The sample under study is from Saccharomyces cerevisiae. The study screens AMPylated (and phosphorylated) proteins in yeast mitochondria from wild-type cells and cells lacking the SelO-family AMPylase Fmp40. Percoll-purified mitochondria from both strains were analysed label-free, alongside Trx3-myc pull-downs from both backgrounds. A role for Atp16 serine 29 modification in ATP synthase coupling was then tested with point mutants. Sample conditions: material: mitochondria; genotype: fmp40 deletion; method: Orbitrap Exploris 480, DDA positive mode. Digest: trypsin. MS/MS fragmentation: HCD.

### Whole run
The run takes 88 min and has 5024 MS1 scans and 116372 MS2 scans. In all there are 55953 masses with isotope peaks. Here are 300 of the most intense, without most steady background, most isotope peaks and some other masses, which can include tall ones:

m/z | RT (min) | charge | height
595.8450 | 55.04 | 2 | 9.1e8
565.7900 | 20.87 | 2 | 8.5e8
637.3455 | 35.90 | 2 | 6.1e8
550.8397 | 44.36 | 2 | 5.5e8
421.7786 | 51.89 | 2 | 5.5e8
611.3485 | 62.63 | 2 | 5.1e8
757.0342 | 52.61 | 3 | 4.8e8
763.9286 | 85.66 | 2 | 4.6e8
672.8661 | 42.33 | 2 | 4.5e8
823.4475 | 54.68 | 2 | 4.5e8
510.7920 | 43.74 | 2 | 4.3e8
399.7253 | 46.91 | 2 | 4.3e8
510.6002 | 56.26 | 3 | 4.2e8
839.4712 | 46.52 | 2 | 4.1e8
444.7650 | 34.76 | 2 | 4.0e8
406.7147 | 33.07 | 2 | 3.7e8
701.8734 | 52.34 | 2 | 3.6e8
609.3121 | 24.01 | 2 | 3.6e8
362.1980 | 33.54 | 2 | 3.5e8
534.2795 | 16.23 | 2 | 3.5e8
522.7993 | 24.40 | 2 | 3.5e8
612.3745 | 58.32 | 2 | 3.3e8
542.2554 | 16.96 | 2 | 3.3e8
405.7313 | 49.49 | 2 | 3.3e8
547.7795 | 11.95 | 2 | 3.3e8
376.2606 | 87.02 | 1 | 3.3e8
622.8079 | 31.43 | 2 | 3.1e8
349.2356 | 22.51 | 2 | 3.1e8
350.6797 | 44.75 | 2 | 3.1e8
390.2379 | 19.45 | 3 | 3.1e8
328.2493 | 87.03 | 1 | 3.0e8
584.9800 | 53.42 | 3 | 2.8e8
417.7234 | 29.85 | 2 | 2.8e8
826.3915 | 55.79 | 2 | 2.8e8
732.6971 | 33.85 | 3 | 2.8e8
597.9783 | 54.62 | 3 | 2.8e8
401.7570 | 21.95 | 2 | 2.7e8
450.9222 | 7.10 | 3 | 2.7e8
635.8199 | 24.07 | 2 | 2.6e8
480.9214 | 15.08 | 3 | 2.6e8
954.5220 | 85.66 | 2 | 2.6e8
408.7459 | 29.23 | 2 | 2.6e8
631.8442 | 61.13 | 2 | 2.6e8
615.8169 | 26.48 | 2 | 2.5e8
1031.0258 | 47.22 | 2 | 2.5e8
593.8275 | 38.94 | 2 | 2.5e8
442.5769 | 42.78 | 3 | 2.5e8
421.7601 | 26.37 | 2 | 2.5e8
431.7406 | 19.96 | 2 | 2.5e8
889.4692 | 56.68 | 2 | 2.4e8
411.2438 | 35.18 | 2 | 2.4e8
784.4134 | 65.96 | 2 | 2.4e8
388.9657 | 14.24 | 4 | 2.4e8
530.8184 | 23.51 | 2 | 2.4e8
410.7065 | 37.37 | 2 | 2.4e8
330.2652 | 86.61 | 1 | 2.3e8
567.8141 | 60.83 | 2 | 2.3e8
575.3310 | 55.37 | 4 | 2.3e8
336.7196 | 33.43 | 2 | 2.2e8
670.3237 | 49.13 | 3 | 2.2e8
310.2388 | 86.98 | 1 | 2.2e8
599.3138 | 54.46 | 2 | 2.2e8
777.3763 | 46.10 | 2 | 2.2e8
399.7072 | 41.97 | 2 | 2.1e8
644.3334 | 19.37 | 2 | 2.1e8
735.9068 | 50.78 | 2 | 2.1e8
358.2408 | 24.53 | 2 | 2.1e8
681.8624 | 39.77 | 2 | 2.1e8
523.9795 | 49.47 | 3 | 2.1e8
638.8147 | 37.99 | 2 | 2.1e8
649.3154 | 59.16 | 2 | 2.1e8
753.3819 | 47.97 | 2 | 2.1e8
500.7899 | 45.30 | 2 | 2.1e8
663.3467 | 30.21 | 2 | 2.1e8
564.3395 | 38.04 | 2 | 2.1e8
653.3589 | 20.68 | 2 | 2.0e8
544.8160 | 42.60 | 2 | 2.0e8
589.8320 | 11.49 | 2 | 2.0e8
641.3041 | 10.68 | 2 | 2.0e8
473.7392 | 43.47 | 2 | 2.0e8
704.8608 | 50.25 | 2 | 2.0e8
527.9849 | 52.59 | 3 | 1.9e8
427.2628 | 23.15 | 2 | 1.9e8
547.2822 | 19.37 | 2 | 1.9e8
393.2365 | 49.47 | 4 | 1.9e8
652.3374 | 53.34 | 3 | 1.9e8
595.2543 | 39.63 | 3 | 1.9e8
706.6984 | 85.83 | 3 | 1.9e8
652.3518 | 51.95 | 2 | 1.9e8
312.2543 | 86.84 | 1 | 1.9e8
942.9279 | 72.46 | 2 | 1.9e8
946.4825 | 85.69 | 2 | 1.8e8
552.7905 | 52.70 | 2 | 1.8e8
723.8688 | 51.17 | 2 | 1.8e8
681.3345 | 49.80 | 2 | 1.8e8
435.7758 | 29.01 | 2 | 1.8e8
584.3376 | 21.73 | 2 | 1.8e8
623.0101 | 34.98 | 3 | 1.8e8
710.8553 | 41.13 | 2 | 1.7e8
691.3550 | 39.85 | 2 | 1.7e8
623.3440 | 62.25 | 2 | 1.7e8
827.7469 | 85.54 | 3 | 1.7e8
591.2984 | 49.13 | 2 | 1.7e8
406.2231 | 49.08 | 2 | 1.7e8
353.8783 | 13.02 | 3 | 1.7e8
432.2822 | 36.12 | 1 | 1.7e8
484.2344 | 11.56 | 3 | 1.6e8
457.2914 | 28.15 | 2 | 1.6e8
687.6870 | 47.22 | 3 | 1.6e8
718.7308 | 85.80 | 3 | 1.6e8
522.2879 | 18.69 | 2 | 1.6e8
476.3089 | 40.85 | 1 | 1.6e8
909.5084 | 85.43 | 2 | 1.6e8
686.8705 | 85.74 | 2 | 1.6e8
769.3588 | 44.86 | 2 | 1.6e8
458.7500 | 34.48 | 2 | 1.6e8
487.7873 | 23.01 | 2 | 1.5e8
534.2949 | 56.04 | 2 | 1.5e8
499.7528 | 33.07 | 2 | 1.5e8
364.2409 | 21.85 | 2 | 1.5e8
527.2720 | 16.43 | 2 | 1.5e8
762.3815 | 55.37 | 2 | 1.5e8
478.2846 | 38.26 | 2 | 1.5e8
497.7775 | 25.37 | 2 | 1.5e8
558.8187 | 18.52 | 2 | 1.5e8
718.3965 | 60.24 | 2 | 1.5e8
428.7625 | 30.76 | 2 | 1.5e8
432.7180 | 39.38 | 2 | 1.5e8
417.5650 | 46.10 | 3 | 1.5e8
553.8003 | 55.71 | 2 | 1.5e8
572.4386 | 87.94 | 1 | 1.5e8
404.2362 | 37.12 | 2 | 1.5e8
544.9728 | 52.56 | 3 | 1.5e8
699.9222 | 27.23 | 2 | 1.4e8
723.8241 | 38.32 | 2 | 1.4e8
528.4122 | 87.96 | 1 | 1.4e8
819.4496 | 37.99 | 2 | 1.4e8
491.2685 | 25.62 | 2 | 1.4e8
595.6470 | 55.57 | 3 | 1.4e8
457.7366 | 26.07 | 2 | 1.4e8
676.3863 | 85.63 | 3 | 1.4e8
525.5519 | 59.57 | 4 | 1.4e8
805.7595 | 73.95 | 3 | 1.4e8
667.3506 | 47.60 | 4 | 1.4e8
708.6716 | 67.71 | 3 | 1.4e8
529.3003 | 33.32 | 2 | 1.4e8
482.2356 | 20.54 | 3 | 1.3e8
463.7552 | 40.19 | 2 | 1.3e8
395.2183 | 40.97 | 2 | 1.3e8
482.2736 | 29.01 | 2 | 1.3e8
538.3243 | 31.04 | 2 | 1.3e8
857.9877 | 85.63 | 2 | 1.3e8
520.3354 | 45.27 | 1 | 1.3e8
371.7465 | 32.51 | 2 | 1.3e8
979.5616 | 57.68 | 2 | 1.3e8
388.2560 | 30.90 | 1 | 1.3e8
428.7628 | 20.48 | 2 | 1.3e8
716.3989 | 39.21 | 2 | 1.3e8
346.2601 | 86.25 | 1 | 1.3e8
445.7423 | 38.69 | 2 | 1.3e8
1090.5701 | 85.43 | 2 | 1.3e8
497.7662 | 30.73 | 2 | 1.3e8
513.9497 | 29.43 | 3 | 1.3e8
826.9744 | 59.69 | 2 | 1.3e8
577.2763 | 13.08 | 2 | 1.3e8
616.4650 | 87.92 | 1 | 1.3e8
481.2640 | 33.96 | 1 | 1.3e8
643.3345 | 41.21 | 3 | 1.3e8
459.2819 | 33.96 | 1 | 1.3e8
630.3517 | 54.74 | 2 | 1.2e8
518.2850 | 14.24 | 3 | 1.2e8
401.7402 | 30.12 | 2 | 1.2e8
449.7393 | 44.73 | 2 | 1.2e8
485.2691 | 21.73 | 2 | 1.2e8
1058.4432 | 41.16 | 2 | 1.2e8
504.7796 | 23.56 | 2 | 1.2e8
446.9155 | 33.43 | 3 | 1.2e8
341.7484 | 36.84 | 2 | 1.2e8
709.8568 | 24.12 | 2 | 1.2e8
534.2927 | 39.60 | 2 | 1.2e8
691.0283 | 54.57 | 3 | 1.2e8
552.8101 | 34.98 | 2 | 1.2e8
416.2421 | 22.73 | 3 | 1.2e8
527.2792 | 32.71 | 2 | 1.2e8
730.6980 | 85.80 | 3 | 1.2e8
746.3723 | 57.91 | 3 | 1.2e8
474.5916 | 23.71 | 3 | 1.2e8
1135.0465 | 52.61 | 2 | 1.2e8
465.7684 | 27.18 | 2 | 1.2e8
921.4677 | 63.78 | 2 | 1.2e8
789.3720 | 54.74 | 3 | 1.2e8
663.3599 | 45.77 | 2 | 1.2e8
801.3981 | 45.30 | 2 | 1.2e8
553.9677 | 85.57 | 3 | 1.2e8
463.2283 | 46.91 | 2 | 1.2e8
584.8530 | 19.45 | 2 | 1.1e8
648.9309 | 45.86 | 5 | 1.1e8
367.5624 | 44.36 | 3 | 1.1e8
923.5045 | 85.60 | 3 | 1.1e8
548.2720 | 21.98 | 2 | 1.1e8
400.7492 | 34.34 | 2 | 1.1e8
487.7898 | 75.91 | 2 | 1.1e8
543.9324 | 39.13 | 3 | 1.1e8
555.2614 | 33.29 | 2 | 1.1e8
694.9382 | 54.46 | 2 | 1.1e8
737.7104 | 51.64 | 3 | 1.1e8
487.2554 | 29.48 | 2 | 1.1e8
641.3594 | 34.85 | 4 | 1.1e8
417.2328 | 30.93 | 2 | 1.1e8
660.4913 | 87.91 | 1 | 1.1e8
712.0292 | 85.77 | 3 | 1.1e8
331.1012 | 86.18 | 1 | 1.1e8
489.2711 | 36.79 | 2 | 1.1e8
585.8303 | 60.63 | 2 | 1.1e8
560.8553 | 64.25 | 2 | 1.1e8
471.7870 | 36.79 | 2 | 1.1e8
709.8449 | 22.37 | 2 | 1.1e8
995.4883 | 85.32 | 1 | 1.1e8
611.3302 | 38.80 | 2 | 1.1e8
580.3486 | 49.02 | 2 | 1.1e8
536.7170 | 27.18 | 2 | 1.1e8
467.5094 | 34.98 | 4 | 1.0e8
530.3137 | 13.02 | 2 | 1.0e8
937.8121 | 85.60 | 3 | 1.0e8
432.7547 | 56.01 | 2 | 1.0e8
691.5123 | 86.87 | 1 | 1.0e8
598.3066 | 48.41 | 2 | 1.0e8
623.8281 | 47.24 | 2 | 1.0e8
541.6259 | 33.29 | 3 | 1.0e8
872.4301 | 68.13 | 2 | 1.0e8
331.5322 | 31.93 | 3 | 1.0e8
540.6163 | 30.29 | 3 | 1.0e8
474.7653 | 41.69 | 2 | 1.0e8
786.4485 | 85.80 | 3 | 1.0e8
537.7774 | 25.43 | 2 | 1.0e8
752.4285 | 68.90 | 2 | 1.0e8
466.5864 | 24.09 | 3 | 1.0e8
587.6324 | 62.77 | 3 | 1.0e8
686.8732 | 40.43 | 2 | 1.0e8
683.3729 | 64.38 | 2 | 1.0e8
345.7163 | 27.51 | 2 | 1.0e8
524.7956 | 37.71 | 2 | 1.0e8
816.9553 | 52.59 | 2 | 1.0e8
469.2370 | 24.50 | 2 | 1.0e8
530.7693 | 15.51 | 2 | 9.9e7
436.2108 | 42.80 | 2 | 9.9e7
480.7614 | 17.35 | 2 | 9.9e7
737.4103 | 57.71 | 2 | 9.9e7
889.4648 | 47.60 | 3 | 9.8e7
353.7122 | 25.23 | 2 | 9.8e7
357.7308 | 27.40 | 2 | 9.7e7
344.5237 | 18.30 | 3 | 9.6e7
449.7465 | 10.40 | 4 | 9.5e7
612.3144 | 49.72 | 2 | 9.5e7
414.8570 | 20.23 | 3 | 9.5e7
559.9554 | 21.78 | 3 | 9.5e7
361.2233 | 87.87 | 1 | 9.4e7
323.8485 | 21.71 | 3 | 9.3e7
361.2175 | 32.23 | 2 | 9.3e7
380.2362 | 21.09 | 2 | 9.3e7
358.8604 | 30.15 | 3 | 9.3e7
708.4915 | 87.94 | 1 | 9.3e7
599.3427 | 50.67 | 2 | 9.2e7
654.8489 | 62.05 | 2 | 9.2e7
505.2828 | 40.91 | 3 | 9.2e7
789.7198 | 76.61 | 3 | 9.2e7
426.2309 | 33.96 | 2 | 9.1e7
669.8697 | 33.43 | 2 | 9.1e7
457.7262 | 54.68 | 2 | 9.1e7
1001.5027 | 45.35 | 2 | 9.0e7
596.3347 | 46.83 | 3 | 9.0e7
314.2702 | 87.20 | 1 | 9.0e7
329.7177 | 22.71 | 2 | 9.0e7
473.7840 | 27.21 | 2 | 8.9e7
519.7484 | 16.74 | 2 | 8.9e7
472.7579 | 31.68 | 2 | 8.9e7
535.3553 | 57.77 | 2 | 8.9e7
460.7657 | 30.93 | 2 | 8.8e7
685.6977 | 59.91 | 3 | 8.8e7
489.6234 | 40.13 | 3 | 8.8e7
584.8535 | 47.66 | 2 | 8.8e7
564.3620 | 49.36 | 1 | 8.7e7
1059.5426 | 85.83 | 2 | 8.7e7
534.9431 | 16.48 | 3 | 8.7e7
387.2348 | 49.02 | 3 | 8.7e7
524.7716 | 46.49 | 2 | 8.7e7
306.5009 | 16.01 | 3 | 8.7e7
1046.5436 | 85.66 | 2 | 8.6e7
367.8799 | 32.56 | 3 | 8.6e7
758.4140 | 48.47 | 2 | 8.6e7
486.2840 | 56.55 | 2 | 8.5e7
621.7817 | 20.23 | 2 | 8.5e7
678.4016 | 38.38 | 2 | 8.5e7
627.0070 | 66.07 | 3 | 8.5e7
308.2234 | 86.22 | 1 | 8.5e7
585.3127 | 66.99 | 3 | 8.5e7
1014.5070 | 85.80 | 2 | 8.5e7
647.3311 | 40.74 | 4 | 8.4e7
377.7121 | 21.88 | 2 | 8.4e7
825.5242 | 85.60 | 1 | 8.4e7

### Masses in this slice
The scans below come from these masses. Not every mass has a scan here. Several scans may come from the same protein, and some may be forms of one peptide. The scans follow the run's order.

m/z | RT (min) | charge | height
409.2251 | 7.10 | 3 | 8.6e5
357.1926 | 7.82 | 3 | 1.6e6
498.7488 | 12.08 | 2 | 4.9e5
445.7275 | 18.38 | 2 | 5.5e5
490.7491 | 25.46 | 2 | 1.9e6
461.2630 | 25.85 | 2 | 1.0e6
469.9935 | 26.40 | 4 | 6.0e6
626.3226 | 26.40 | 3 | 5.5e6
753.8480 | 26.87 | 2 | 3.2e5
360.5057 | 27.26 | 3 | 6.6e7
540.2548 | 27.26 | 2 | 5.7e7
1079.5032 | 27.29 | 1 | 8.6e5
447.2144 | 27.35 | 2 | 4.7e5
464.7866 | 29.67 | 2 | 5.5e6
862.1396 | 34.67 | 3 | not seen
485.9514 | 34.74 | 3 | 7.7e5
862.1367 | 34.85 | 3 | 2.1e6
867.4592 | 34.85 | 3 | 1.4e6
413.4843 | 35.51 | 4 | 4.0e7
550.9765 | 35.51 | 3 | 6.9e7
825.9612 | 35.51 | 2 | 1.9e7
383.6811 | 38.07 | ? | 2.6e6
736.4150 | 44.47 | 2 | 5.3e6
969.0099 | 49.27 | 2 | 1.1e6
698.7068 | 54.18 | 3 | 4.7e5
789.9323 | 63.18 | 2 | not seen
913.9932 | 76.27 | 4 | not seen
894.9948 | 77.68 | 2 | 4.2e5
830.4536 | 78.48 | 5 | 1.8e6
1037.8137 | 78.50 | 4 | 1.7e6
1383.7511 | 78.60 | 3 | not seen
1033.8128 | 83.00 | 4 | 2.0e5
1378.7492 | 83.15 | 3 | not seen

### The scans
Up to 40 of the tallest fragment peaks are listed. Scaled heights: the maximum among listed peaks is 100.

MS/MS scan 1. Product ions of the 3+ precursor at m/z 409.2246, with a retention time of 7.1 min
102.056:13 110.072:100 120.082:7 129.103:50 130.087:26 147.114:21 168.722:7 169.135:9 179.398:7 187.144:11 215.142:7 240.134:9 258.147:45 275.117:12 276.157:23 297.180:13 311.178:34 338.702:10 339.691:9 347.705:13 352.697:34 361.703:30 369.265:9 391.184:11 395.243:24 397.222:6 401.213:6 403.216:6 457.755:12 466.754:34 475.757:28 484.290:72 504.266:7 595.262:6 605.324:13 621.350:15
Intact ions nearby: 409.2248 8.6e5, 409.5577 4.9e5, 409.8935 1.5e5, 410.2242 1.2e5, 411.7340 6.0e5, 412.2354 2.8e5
Assignments:
y1 +K 147.114
y2 +E 276.157
y3 +D 391.184
y4 +L 504.266
y5 +T 605.324
b3 +RVI 369.265
b4 +D 484.290
b5 +H 621.350
b5²⁺ 311.178
b6²⁺ +T 361.703
b8²⁺ +LD 475.757
y1-H2O 129.103
y1-NH3 130.087
y2-H2O 258.147
b6-H2O²⁺ 352.697
b8-H2O²⁺ 466.754
int. TL-CO 187.144
int. TL 215.142
immonium E 102.056
immonium H 110.072
Peptide matches:
- RVIDHTLDEK, probability 99%

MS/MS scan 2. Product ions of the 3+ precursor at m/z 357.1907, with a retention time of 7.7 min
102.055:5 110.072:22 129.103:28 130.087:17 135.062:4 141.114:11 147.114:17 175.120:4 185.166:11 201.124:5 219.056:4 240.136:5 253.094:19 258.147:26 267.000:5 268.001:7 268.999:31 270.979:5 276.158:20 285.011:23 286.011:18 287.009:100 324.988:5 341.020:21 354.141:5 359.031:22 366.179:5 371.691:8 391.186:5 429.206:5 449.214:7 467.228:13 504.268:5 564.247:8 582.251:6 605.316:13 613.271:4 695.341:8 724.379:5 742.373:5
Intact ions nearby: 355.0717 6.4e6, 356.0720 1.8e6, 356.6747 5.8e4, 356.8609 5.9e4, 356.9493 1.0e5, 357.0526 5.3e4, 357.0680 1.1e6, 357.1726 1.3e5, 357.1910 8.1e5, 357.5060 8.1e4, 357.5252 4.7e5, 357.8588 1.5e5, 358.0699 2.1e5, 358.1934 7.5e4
Relative to scan 1, this peptide measures about 156.10 Da lighter. The peaks in common include that scan's y1, y2, y3, y4 and y5.
Assignments:
y1 +K 147.114
y2 +E 276.158
y3 +D 391.186
y4 +L 504.268
y5 +T 605.316
y6 +H 742.373
y6²⁺ 371.691
y7²⁺ +D 429.206
y1-H2O 129.103
y1-NH3 130.087
y2-H2O 258.147
a2 185.166
int. DHT 354.141
int. IDH 366.179
int. IDHT 467.228
immonium E 102.055
immonium H 110.072
Peptide matches:
- VIDHTLDEK, probability 99%

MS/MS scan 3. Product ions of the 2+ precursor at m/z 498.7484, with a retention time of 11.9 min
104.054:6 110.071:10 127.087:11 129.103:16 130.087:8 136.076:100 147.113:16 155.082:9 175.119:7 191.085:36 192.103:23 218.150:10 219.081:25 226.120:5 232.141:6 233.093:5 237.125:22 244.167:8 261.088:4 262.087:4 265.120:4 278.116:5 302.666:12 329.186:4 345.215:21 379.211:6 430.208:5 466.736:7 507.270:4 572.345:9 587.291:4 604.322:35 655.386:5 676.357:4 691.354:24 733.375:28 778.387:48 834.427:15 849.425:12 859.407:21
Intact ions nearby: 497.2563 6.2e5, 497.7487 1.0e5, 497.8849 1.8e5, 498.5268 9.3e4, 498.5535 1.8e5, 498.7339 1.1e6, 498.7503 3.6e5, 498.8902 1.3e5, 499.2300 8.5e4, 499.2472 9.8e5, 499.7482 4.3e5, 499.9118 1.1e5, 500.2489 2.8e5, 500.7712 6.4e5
Assignments:
y1 +K 147.113
y3 +PT 345.215
y6 +GGI 572.345
b2 +YN 278.116
y1-H2O 129.103
y1-NH3 130.087
b2-NH3 261.088
int. M[Oxidation]GG 262.087
immonium M 104.054
immonium Y 136.076
Peptide matches:
- YNM[Oxidation]GGIPTK, probability 65%
- something else, probability 35%

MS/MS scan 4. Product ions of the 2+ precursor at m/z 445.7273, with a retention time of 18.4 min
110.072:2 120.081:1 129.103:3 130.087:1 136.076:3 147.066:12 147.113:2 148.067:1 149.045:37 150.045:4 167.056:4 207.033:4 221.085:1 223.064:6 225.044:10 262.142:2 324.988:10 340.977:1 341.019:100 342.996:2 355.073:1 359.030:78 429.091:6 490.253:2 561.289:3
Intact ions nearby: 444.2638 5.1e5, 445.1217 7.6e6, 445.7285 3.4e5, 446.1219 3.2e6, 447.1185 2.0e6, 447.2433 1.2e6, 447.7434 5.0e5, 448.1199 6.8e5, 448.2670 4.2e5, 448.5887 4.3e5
Assignments:
y1 +K 147.113
y2 +D 262.142
y4 +N[Deamidated]L 490.253
y5 +A 561.289
y1-H2O 129.103
y1-NH3 130.087
Peptide matches:
- ESIAN[Deamidated]LDK, probability 75%
- something else, probability 25%

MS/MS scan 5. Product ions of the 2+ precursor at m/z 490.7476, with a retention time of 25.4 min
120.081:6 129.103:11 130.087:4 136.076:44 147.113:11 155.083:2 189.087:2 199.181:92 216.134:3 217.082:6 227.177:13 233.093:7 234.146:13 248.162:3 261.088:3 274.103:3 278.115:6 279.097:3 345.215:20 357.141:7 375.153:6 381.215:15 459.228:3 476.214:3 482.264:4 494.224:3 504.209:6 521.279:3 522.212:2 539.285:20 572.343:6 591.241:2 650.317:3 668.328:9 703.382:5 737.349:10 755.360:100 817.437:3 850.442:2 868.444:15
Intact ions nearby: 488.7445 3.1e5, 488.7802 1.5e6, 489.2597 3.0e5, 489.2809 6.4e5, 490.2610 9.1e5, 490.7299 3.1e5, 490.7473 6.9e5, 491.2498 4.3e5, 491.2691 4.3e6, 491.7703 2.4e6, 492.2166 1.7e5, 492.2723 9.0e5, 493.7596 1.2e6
Assignments:
y1 +K 147.113
y2 +T 248.162
y3 +P 345.215
y6 +GGI 572.343
y7 +M 703.382
b2 +YN 278.115
y1-H2O 129.103
y1-NH3 130.087
b2-NH3 261.088
immonium Y 136.076
Peptide matches:
- YNMGGIPTK, probability 99%

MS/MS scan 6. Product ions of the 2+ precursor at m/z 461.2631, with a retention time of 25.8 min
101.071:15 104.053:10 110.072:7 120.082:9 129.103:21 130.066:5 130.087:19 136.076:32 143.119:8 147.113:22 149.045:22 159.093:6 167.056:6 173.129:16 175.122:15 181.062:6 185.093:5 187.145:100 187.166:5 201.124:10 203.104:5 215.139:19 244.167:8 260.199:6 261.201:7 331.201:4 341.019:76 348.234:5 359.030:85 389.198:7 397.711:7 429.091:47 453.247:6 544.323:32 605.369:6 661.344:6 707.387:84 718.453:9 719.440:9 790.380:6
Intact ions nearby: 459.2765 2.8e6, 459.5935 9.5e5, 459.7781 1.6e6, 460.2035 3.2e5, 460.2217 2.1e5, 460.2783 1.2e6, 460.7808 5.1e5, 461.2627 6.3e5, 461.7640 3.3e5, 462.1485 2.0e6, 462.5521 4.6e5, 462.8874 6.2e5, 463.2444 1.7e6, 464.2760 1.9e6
Assignments:
y1 +R 175.122
y5 544.323
y6 +Y 707.387
b2 +TL 215.139
a2 187.145
immonium Q 101.071
immonium Y 136.076
Peptide matches:
- TLYGQALR, probability 30%
- TLYFIHK, probability 10%
- something else, probability 60%

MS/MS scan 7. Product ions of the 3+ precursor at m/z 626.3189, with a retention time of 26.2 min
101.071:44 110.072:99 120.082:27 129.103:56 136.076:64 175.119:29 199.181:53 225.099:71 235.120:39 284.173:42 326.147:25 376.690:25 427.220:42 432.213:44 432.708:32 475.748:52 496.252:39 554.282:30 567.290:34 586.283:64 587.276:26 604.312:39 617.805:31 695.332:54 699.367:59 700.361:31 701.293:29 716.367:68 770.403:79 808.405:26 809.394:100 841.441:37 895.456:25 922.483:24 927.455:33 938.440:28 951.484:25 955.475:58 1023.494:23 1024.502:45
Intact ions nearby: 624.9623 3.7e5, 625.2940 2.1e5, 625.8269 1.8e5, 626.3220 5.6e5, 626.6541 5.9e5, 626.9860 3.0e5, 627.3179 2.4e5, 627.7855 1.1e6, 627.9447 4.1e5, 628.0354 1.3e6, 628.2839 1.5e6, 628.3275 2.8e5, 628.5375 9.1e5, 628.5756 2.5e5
Assignments:
y2 +HK 284.173
y5 +GNM 586.283
y6 +L 699.367
y7 +A 770.403
y8 +A 841.441
y9 +N 955.475
y18²⁺ 895.456
b2 +SH 225.099
b3 +T 326.147
b5 +VA 496.252
b6 +A 567.290
b8²⁺ +QG 376.690
b9 +G 809.394
b10 +I 922.483
b12²⁺ +NA 554.282
y1-H2O 129.103
y9-NH3 938.440
immonium Q 101.071
immonium H 110.072
Peptide matches:
- SHTVAAQGGINAALGNMHK, probability 90%

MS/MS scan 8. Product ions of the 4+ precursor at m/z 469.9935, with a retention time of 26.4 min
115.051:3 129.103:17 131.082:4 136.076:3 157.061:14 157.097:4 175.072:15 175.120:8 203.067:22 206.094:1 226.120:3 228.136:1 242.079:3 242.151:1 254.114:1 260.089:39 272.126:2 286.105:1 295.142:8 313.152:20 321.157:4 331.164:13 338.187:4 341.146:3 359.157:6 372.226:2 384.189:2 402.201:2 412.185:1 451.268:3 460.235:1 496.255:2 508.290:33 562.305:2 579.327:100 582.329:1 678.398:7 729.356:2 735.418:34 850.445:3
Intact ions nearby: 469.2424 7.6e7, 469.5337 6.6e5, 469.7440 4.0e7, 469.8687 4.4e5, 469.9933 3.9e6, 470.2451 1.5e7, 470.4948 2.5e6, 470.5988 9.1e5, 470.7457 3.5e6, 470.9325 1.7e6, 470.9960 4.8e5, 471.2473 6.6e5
Assignments:
b5 496.255
y1-H2O 129.103
Peptide matches:
- SHTVAAQGGINAALGNMHK, probability 45%
- something else, probability 55%

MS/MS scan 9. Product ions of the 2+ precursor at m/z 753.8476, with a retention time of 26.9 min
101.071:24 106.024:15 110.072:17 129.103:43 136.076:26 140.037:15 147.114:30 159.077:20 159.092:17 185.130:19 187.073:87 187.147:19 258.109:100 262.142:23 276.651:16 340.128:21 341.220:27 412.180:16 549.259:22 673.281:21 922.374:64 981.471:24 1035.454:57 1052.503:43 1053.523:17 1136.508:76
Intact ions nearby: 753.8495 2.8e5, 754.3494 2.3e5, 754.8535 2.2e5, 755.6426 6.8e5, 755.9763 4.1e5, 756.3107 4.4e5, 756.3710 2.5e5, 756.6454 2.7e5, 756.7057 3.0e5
Assignments:
y1 +K 147.114
y2 +D 262.142
y5 +TGE 549.259
y8 +DEE 922.374
y9 +I 1035.454
y10 +T 1136.508
b2 +GE 187.073
b3 +A 258.109
y1-H2O 129.103
a2 159.077
int. AL 185.130
Peptide matches:
- GEALTIDEETGEDK, probability 99%

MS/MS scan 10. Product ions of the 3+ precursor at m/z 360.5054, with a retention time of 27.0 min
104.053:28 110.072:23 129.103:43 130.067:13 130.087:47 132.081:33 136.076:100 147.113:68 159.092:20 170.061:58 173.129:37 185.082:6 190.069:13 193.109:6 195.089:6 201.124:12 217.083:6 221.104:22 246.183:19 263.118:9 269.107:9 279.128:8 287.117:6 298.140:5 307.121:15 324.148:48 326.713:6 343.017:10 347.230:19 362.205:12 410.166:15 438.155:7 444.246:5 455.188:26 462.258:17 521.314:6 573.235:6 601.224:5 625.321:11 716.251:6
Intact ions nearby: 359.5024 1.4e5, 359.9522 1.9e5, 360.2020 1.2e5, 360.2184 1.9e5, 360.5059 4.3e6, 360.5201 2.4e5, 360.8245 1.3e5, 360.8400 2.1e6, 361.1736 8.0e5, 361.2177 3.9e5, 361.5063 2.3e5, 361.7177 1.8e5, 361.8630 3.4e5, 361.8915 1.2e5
Assignments:
y1 +K 147.113
y2 +V 246.183
y3 +T 347.230
y4 +D 462.258
y5 +Y 625.321
b2 +WH 324.148
b3 +M 455.188
y1-H2O 129.103
y1-NH3 130.087
y4-H2O 444.246
int. TV-CO 173.129
int. TV 201.124
int. DT 217.083
int. HM 269.107
immonium M 104.053
immonium H 110.072
immonium Y 136.076
immonium W 159.092
Peptide matches:
- WHMYDTVK, probability 99%

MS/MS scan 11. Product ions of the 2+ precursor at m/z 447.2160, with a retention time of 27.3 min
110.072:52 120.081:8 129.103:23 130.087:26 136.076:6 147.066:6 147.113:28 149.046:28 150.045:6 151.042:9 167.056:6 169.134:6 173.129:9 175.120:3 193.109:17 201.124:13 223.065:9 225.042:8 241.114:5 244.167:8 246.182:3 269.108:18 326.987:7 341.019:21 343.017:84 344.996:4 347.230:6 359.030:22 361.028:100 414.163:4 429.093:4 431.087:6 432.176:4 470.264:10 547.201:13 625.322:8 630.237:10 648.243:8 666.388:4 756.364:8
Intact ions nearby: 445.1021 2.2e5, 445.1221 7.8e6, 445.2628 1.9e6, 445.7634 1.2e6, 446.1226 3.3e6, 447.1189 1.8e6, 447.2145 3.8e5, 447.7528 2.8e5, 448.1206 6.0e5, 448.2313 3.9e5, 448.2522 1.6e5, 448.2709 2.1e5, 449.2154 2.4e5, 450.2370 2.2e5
Against scan 10, this peptide measures about 186.08 Da lighter. Recurring here: scan 10's y1, y2, y3 and y5. Moved by the same mass: scan 10's b3 to 269.108 (b2 here).
Assignments:
y1 +K 147.113
y2 +V 246.182
y3 +T 347.230
y5 +YD 625.322
y6 +M 756.364
b2 +HM 269.108
b3 +Y 432.176
b4 +D 547.201
b5 +T 648.243
y1-H2O 129.103
y1-NH3 130.087
b3-H2O 414.163
b5-H2O 630.237
a2 241.114
immonium H 110.072
immonium Y 136.076
Peptide matches:
- HMYDTVK, probability 99%

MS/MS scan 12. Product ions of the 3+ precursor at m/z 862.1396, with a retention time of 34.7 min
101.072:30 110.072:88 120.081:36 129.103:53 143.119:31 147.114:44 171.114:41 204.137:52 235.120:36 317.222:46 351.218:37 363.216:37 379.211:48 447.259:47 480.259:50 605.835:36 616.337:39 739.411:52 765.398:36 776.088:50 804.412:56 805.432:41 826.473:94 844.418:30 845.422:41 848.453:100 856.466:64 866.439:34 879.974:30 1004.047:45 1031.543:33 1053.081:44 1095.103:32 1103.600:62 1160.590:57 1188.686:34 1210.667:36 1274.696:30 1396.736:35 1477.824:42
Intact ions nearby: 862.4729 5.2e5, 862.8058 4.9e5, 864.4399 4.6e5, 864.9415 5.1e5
Assignments: -
Peptide matches: not identified

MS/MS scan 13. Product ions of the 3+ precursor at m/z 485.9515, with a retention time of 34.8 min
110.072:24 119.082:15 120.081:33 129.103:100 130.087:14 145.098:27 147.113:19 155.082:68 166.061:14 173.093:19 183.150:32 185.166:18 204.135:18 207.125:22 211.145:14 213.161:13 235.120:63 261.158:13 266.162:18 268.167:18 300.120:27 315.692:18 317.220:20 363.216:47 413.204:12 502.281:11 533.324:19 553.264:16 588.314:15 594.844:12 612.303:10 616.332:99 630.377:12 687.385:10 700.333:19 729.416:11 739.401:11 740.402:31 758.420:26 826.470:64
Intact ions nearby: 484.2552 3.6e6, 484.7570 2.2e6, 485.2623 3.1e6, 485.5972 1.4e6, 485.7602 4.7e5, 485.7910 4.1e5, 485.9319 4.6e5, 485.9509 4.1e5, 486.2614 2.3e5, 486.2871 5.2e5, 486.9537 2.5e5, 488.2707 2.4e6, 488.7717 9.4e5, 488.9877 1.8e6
Assignments:
y1 +K 147.113
y2 +G 204.135
y3 +L 317.220
y6 +PSD 616.332
y7 +L 729.416
y8 +P 826.470
y11²⁺ +PHK 594.844
b2 +PG 155.082
b3 +L 268.167
b5 +PH 502.281
b6 +K 630.377
b6²⁺ 315.692
y1-H2O 129.103
y1-NH3 130.087
int. PSD 300.120
int. PHK 363.216
int. LPSD 413.204
immonium H 110.072
Peptide matches:
- PGLPHKPLPSDLGK, probability 99%

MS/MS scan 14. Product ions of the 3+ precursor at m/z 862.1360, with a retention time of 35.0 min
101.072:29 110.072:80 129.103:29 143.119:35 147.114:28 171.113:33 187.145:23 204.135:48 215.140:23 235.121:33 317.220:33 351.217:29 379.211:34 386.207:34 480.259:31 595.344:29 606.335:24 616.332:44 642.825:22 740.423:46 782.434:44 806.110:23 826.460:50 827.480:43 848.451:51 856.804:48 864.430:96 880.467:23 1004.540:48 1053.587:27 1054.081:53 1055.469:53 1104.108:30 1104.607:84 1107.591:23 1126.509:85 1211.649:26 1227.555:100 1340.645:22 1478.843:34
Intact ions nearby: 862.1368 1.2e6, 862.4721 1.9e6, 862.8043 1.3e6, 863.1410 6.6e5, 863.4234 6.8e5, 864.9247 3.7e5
Assignments:
y1 +K 147.114
y2 +G 204.135
y3 +L 317.220
y8 848.451
b2 +AV 171.113
b4 +AH 379.211
b5 +T 480.259
b11 1107.591
y1-H2O 129.103
a2 143.119
a4 351.217
immonium Q 101.072
immonium H 110.072
Peptide matches:
- AVAHTVADTLQPGLPHKPLPSDLGK + a sodium ion in place of a proton (+21.982 Da) (site open), probability 40%
- something else, probability 60%

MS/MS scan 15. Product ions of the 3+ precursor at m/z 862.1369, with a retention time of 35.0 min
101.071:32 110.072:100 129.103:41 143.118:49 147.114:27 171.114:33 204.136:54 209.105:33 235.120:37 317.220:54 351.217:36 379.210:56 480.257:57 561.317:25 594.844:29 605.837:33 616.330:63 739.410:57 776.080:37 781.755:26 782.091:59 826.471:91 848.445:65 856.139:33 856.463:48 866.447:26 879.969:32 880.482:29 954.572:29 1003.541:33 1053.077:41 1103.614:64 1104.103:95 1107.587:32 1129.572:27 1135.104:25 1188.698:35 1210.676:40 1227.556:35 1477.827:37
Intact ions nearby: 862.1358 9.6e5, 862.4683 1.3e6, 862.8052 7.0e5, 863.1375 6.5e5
Assignments: -
Peptide matches: none found

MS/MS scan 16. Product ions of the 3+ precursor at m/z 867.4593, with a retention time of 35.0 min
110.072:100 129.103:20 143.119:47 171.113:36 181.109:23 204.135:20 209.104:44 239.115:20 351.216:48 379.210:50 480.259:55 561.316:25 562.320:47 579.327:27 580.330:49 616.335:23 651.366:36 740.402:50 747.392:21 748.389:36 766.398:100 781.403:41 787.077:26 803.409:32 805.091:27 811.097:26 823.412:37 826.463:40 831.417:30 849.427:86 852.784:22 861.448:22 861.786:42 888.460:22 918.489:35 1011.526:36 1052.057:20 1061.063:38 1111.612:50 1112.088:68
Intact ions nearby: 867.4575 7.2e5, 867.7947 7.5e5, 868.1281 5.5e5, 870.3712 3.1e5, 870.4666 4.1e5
Assignments: -
Peptide matches: unknown

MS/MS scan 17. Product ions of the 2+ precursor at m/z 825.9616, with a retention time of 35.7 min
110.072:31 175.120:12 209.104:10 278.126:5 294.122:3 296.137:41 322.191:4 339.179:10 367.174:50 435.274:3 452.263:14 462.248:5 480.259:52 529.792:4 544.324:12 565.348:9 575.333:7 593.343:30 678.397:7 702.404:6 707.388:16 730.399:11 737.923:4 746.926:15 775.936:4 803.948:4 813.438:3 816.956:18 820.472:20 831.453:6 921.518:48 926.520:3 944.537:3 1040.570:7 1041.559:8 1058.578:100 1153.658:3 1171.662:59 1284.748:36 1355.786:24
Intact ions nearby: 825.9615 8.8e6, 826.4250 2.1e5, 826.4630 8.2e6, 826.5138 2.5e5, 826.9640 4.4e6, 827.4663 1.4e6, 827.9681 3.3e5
Assignments:
y1 +R 175.120
y5 544.324
y6 +Y 707.388
y7 +L 820.472
y8 +T 921.518
y9 +H 1058.578
y9²⁺ 529.792
y10 +L 1171.662
y11 +L 1284.748
y12 +A 1355.786
y12²⁺ 678.397
y13²⁺ +H 746.926
b3 +TGH 296.137
b4 +A 367.174
b5 +L 480.259
b6 +L 593.343
b7 +H 730.399
b8 +T 831.453
b9 +L 944.537
y8-H2O²⁺ 452.263
y9-H2O 1040.570
y9-NH3 1041.559
y10-H2O 1153.658
y13-H2O²⁺ 737.923
b3-H2O 278.126
b5-H2O 462.248
b6-H2O 575.333
b8-H2O 813.438
b9-H2O 926.520
a4 339.179
a6 565.348
a7 702.404
precursor-H2O²⁺ 816.956
int. HA 209.104
int. HAL 322.191
int. HALL 435.274
immonium H 110.072
Peptide matches:
- TGHALLHTLYGQALR, probability 99%

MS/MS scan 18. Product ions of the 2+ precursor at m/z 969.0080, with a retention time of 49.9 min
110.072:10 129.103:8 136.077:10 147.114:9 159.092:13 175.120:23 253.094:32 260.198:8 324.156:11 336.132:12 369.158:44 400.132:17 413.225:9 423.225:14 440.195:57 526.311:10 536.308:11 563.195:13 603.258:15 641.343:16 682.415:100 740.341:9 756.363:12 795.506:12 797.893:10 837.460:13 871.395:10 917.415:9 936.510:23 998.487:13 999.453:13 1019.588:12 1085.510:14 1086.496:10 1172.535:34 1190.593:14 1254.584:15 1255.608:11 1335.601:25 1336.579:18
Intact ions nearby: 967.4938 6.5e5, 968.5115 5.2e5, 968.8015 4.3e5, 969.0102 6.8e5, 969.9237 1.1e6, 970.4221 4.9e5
Assignments:
y1 +K 147.114
y2 +L 260.198
y6 682.415
y7 +L 795.506
y9 +SH 1019.588
b2 +DH 253.094
b3 +M[Oxidation] 400.132
b4 +Y 563.195
b7 +LQL 917.415
b10 +SHL 1254.584
y1-H2O 129.103
b3-CH4SO 336.132
b6-CH4SO 740.341
b10-CH4SO 1190.593
precursor-CH4SO²⁺ 936.510
int. PPE 324.156
int. PPEV 423.225
int. PPEVL 536.308
immonium H 110.072
immonium Y 136.077
Peptide matches:
- DHM[Oxidation]YLQLSHLPPEVLK picked at isotope +1, probability 99%

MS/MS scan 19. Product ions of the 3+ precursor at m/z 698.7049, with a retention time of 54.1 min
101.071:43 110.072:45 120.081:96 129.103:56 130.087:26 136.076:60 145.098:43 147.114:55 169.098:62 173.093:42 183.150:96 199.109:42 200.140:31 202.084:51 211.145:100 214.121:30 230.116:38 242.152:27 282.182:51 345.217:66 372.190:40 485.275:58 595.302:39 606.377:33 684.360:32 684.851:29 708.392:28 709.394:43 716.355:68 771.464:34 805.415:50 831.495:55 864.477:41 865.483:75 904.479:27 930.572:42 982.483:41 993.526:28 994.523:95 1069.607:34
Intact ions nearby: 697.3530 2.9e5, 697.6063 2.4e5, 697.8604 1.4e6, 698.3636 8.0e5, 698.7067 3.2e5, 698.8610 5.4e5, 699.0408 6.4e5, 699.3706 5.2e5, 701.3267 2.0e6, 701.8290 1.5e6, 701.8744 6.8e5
Assignments:
y1 +K 147.114
y3 +PT 345.217
y13²⁺ 716.355
y1-H2O 129.103
y1-NH3 130.087
a2 199.109
immonium H 110.072
immonium Y 136.076
Peptide matches:
- EPIPIIPTVHYN[Deamidated]M[Oxidation]GGIPTK, probability 25%
- something else, probability 75%

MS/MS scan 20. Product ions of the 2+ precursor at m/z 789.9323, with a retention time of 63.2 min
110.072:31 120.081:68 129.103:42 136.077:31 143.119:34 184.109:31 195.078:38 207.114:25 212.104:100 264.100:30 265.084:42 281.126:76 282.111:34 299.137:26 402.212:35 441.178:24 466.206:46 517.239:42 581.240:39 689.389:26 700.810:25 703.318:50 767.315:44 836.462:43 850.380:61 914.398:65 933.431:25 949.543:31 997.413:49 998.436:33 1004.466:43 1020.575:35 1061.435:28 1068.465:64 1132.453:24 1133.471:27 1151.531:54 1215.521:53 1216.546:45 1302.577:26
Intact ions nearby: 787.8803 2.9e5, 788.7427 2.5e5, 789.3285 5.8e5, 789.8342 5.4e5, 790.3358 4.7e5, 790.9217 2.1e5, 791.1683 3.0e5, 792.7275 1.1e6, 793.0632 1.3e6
Assignments:
y7 689.389
y8 +F 836.462
y9 +I 949.543
y10 +A 1020.575
y1-H2O 129.103
a2 143.119
immonium F 120.081
Peptide matches:
- GISETAAIFAGVDVTK, probability 75%
- something else, probability 25%

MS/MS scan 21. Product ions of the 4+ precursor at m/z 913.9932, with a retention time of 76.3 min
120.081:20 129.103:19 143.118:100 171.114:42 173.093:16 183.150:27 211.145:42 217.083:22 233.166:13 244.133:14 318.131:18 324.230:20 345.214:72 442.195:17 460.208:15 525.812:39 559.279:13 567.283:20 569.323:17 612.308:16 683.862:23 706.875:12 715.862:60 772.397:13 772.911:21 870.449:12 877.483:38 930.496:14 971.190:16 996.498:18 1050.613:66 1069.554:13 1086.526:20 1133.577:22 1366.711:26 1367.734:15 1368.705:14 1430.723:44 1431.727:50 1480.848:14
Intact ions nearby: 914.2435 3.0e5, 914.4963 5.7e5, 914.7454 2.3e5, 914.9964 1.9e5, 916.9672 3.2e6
Assignments:
y3 +PTK 345.214
y9 996.498
y10²⁺ +H 567.283
y13 +PTV 1430.723
y13²⁺ 715.862
y14²⁺ +I 772.397
y16²⁺ +PI 877.483
b2 +GI 171.114
b6 559.279
y1-H2O 129.103
y10-CH4SO 1069.554
y13-CH4SO²⁺ 683.862
b7-H2O 612.308
a2 143.118
int. TA 173.093
int. PI-CO 183.150
int. PI 211.145
int. SE 217.083
int. TAA 244.133
int. SET 318.131
int. IPI 324.230
immonium F 120.081
y13 M+1 1431.727
Peptide matches:
- GISETAAIFAGVDVTKEPIPIIPTVHYNM[Oxidation]GGIPTK, probability 60%
- something else, probability 40%

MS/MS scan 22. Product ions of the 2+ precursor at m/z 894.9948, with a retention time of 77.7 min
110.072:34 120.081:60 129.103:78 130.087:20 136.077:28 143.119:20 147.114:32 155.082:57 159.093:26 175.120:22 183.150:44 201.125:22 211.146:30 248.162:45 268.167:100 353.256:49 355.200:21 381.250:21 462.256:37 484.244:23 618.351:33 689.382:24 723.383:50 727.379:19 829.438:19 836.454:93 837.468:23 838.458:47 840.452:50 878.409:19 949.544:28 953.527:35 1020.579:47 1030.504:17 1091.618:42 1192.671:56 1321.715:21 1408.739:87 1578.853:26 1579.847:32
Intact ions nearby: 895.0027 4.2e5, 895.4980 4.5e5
Assignments:
y1 +K 147.114
y2 +T 248.162
y4 +DV 462.256
y6 +GV 618.351
y7 +A 689.382
y8 +F 836.454
y9 +I 949.544
y10 +A 1020.579
y11 +A 1091.618
y12 +T 1192.671
y13 +E 1321.715
y14 +S 1408.739
y16 +GI 1578.853
y17²⁺ +P 838.458
b2 +LP 211.146
b3 +G 268.167
b4 +I 381.250
b9 840.452
b10 +I 953.527
y1-H2O 129.103
y1-NH3 130.087
y17-H2O²⁺ 829.438
a2 183.150
a4 353.256
int. PG 155.082
int. IS 201.125
int. PGIS 355.200
int. PGISE 484.244
immonium F 120.081
y16 M+1 1579.847
Peptide matches:
- LPGISETAAIFAGVDVTK, probability 99%

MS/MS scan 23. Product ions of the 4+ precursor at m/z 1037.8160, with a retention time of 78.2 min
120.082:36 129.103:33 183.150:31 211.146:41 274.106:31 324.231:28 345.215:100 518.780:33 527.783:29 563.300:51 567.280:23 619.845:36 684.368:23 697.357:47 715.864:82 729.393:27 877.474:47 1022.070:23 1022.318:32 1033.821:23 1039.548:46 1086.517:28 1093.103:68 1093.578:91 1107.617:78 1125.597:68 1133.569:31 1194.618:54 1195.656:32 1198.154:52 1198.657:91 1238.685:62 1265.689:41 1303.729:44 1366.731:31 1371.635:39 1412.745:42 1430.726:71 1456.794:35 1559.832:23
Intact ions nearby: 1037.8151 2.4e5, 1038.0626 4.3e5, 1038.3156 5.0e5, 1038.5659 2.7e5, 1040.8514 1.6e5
Assignments:
y3 +PTK 345.215
y10²⁺ 567.280
y13 +PTV 1430.726
y13²⁺ 715.864
y16²⁺ +PII 877.474
b10²⁺ 527.783
b11 +A 1125.597
b11²⁺ 563.300
b12 +I 1238.685
b12²⁺ 619.845
b14 +FA 1456.794
b23²⁺ 1198.154
y1-H2O 129.103
b10-H2O²⁺ 518.780
b13-H2O²⁺ 684.368
int. LP-CO 183.150
int. LP 211.146
int. IPI 324.231
immonium F 120.082
b23²⁺ M+1 1198.657
Peptide matches:
- ERLPGISETAAIFAGVDVTKEPIPIIPTVHYNM[Oxidation]GGIPTK, probability 60%
- something else, probability 40%

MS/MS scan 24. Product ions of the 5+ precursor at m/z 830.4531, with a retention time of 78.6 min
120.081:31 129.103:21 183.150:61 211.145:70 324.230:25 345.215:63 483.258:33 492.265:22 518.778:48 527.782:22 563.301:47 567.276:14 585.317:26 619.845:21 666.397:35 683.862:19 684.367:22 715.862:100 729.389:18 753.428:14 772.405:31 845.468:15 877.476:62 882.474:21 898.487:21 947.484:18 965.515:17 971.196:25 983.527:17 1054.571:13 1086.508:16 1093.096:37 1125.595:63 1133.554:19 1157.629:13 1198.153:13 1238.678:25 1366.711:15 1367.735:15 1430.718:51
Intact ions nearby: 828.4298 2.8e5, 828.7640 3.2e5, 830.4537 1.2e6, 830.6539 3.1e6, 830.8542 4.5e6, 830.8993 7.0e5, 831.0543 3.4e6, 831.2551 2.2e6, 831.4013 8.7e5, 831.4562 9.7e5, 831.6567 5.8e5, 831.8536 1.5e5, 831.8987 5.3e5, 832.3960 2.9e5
Assignments:
y3 +PTK 345.215
y10 1133.554
y10²⁺ 567.276
y13 +PTV 1430.718
y13²⁺ 715.862
y14²⁺ +I 772.405
y16²⁺ +PI 877.476
y16³⁺ 585.317
b6 666.397
b7 +S 753.428
b8 +E 882.474
b9 +T 983.527
b9²⁺ 492.265
b10 +A 1054.571
b10²⁺ 527.782
b11 +A 1125.595
b11²⁺ 563.301
b12 +I 1238.678
b12²⁺ 619.845
b21²⁺ 1093.096
b23²⁺ +PI 1198.153
y1-H2O 129.103
y13-CH4SO 1366.711
y13-CH4SO²⁺ 683.862
b9-H2O 965.515
b9-H2O²⁺ 483.258
b10-H2O²⁺ 518.778
b13-H2O 1367.735
b13-H2O²⁺ 684.367
int. LP-CO 183.150
int. LP 211.145
int. IPI 324.230
immonium F 120.081
Peptide matches:
- ERLPGISETAAIFAGVDVTKEPIPIIPTVHYNM[Oxidation]GGIPTK, probability 90%

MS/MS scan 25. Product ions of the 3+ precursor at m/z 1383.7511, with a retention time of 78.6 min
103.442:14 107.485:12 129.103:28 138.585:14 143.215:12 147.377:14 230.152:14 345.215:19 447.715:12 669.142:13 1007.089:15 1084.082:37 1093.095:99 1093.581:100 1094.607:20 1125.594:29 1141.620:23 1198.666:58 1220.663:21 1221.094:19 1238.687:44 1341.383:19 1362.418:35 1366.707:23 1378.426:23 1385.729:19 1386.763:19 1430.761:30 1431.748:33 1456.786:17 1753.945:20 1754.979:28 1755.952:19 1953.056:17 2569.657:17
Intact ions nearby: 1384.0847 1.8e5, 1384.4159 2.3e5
Assignments:
y3 +PTK 345.215
y16 1753.945
b11 1125.594
b12 +I 1238.687
b13 +F 1385.729
b14 +A 1456.786
b21²⁺ 1093.095
b22²⁺ +P 1141.620
y1-H2O 129.103
y2-H2O 230.152
b12-H2O 1220.663
b21-H2O²⁺ 1084.082
Peptide matches:
- ERLPGISETAAIFAGVDVTKEPIPIIPTVHYNM[Oxidation]GGIPTK picked at isotope +1, probability 60%
- something else, probability 40%

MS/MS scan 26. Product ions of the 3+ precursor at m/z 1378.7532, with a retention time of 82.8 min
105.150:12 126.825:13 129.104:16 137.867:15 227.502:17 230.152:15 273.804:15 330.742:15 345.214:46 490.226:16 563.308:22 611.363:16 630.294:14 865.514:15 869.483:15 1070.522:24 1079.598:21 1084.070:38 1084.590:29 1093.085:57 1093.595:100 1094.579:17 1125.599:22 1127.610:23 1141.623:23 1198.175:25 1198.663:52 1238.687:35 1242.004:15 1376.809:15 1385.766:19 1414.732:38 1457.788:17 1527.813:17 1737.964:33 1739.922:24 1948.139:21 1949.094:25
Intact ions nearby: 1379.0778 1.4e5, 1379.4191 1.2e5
Assignments:
y3 +PTK 345.214
y13 1414.732
y14 +I 1527.813
y16 +PI 1737.964
y16²⁺ 869.483
b11 1125.599
b11²⁺ 563.308
b12 +I 1238.687
b13 +F 1385.766
b21²⁺ 1093.085
b22²⁺ +P 1141.623
b23²⁺ +I 1198.175
y1-H2O 129.104
y2-H2O 230.152
b21-H2O²⁺ 1084.070
b21-NH3²⁺ 1084.590
b21²⁺ M+1 1093.595
Peptide matches:
- ERLPGISETAAIFAGVDVTKEPIPIIPTVHYNMGGIPTK picked at isotope +2, probability 60%
- something else, probability 40%

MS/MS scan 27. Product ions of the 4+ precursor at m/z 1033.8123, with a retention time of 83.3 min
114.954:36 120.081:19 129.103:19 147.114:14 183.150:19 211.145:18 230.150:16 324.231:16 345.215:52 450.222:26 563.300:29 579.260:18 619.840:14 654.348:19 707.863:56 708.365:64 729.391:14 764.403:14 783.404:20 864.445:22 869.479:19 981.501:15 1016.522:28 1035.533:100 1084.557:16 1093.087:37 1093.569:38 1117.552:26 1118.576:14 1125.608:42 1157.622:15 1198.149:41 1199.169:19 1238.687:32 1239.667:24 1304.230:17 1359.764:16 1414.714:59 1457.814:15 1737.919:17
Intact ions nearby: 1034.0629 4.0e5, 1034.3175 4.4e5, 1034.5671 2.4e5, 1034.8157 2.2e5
Relative to scan 24, the neutral mass is about 16.01 Da lighter. The peaks in common include scan 24's b11, b11²⁺, b12, b12²⁺, b21²⁺, b23²⁺ and y3. Shifted by that mass, divided by the ion's charge: scan 24's y10 to 1117.552, y13 to 1414.714, y13²⁺ to 707.863, y14²⁺ to 764.403, y16²⁺ to 869.479.
Assignments:
y1 +K 147.114
y3 +PT 345.215
y10 1117.552
y13 +PTV 1414.714
y13²⁺ 707.863
y14²⁺ +I 764.403
y16 +PI 1737.919
y16²⁺ 869.479
b11 1125.608
b11²⁺ 563.300
b12 +I 1238.687
b12²⁺ 619.840
b17²⁺ 864.445
b21²⁺ 1093.087
b23²⁺ +PI 1198.149
b26²⁺ +PII 1359.764
y1-H2O 129.103
y2-H2O 230.150
b21-NH3²⁺ 1084.557
int. LP-CO 183.150
int. LP 211.145
int. IPI 324.231
immonium F 120.081
y13²⁺ M+1 708.365
Peptide matches:
- ERLPGISETAAIFAGVDVTKEPIPIIPTVHYNMGGIPTK, probability 90%

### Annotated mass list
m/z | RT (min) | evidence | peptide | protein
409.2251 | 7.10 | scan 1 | RVIDHTLDEK | SDH1
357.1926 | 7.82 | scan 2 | VIDHTLDEK | SDH1
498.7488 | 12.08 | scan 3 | YNM[Oxidation]GGIPTK (uncertain) | SDH1 (or a close relative), if the peptide is right
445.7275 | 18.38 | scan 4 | ESIAN[Deamidated]LDK (uncertain) | SDH1 (or a close relative), if the peptide is right
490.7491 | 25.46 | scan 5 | YNMGGIPTK | SDH1 (or a close relative)
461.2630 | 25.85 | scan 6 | TLYGQALR (only a guess) | SDH1, if the peptide is right
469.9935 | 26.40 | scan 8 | SHTVAAQGGINAALGNMHK (only a guess) | SDH1, if the peptide is right
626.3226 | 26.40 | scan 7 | SHTVAAQGGINAALGNMHK | SDH1
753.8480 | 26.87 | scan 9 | GEALTIDEETGEDK | SDH1 (or a close relative)
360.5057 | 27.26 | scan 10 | WHMYDTVK | SDH1
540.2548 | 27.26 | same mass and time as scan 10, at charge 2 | WHMYDTVK | SDH1
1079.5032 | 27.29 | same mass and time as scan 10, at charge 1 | WHMYDTVK | SDH1
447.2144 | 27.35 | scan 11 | HMYDTVK | SDH1 (or a close relative)
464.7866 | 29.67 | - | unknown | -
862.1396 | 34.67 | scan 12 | unknown | -
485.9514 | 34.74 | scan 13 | PGLPHKPLPSDLGK | SDH1
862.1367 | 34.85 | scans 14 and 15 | AVAHTVADTLQPGLPHKPLPSDLGK, carrying a sodium ion in place of a proton (+21.982 Da) at an undetermined site (only a guess) | SDH1, if the peptide is right
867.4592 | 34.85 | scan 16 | unknown | -
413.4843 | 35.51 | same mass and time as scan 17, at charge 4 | TGHALLHTLYGQALR | SDH1
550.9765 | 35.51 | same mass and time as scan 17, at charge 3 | TGHALLHTLYGQALR | SDH1
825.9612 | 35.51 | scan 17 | TGHALLHTLYGQALR | SDH1
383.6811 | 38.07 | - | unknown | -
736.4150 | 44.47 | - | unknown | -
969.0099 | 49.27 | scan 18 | DHM[Oxidation]YLQLSHLPPEVLK picked at isotope +1 | SDH1
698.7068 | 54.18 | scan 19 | EPIPIIPTVHYN[Deamidated]M[Oxidation]GGIPTK (only a guess) | SDH1, if the peptide is right
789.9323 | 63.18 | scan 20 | GISETAAIFAGVDVTK (uncertain) | SDH1, if the peptide is right
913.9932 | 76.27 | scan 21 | GISETAAIFAGVDVTKEPIPIIPTVHYNM[Oxidation]GGIPTK (uncertain) | SDH1, if the peptide is right
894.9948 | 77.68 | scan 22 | LPGISETAAIFAGVDVTK | SDH1
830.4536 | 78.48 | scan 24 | ERLPGISETAAIFAGVDVTKEPIPIIPTVHYNM[Oxidation]GGIPTK | SDH1
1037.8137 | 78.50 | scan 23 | ERLPGISETAAIFAGVDVTKEPIPIIPTVHYNM[Oxidation]GGIPTK (uncertain) | SDH1, if the peptide is right
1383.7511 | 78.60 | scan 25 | ERLPGISETAAIFAGVDVTKEPIPIIPTVHYNM[Oxidation]GGIPTK picked at isotope +1 (uncertain) | SDH1, if the peptide is right
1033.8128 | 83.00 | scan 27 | ERLPGISETAAIFAGVDVTKEPIPIIPTVHYNMGGIPTK | SDH1
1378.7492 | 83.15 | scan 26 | ERLPGISETAAIFAGVDVTKEPIPIIPTVHYNMGGIPTK picked at isotope +2 (uncertain) | SDH1, if the peptide is right

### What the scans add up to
- Scans 1, 2, 5, 7, 9, 10, 11, 13, 17, 18, 22, 24 and 27: 12 peptides of Succinate dehydrogenase [ubiquinone] flavoprotein subunit, mitochondrial (SDH1, Q00711). These scans cover residues 89-107, 112-119, 187-201, 353-407, 410-423, 470-483 and 619-628 of its 640 residues. 3 of the peptides could also come from a close relative. Scans 3, 4, 6, 8, 14, 19, 20, 21, 23, 25 and 26 may belong here too.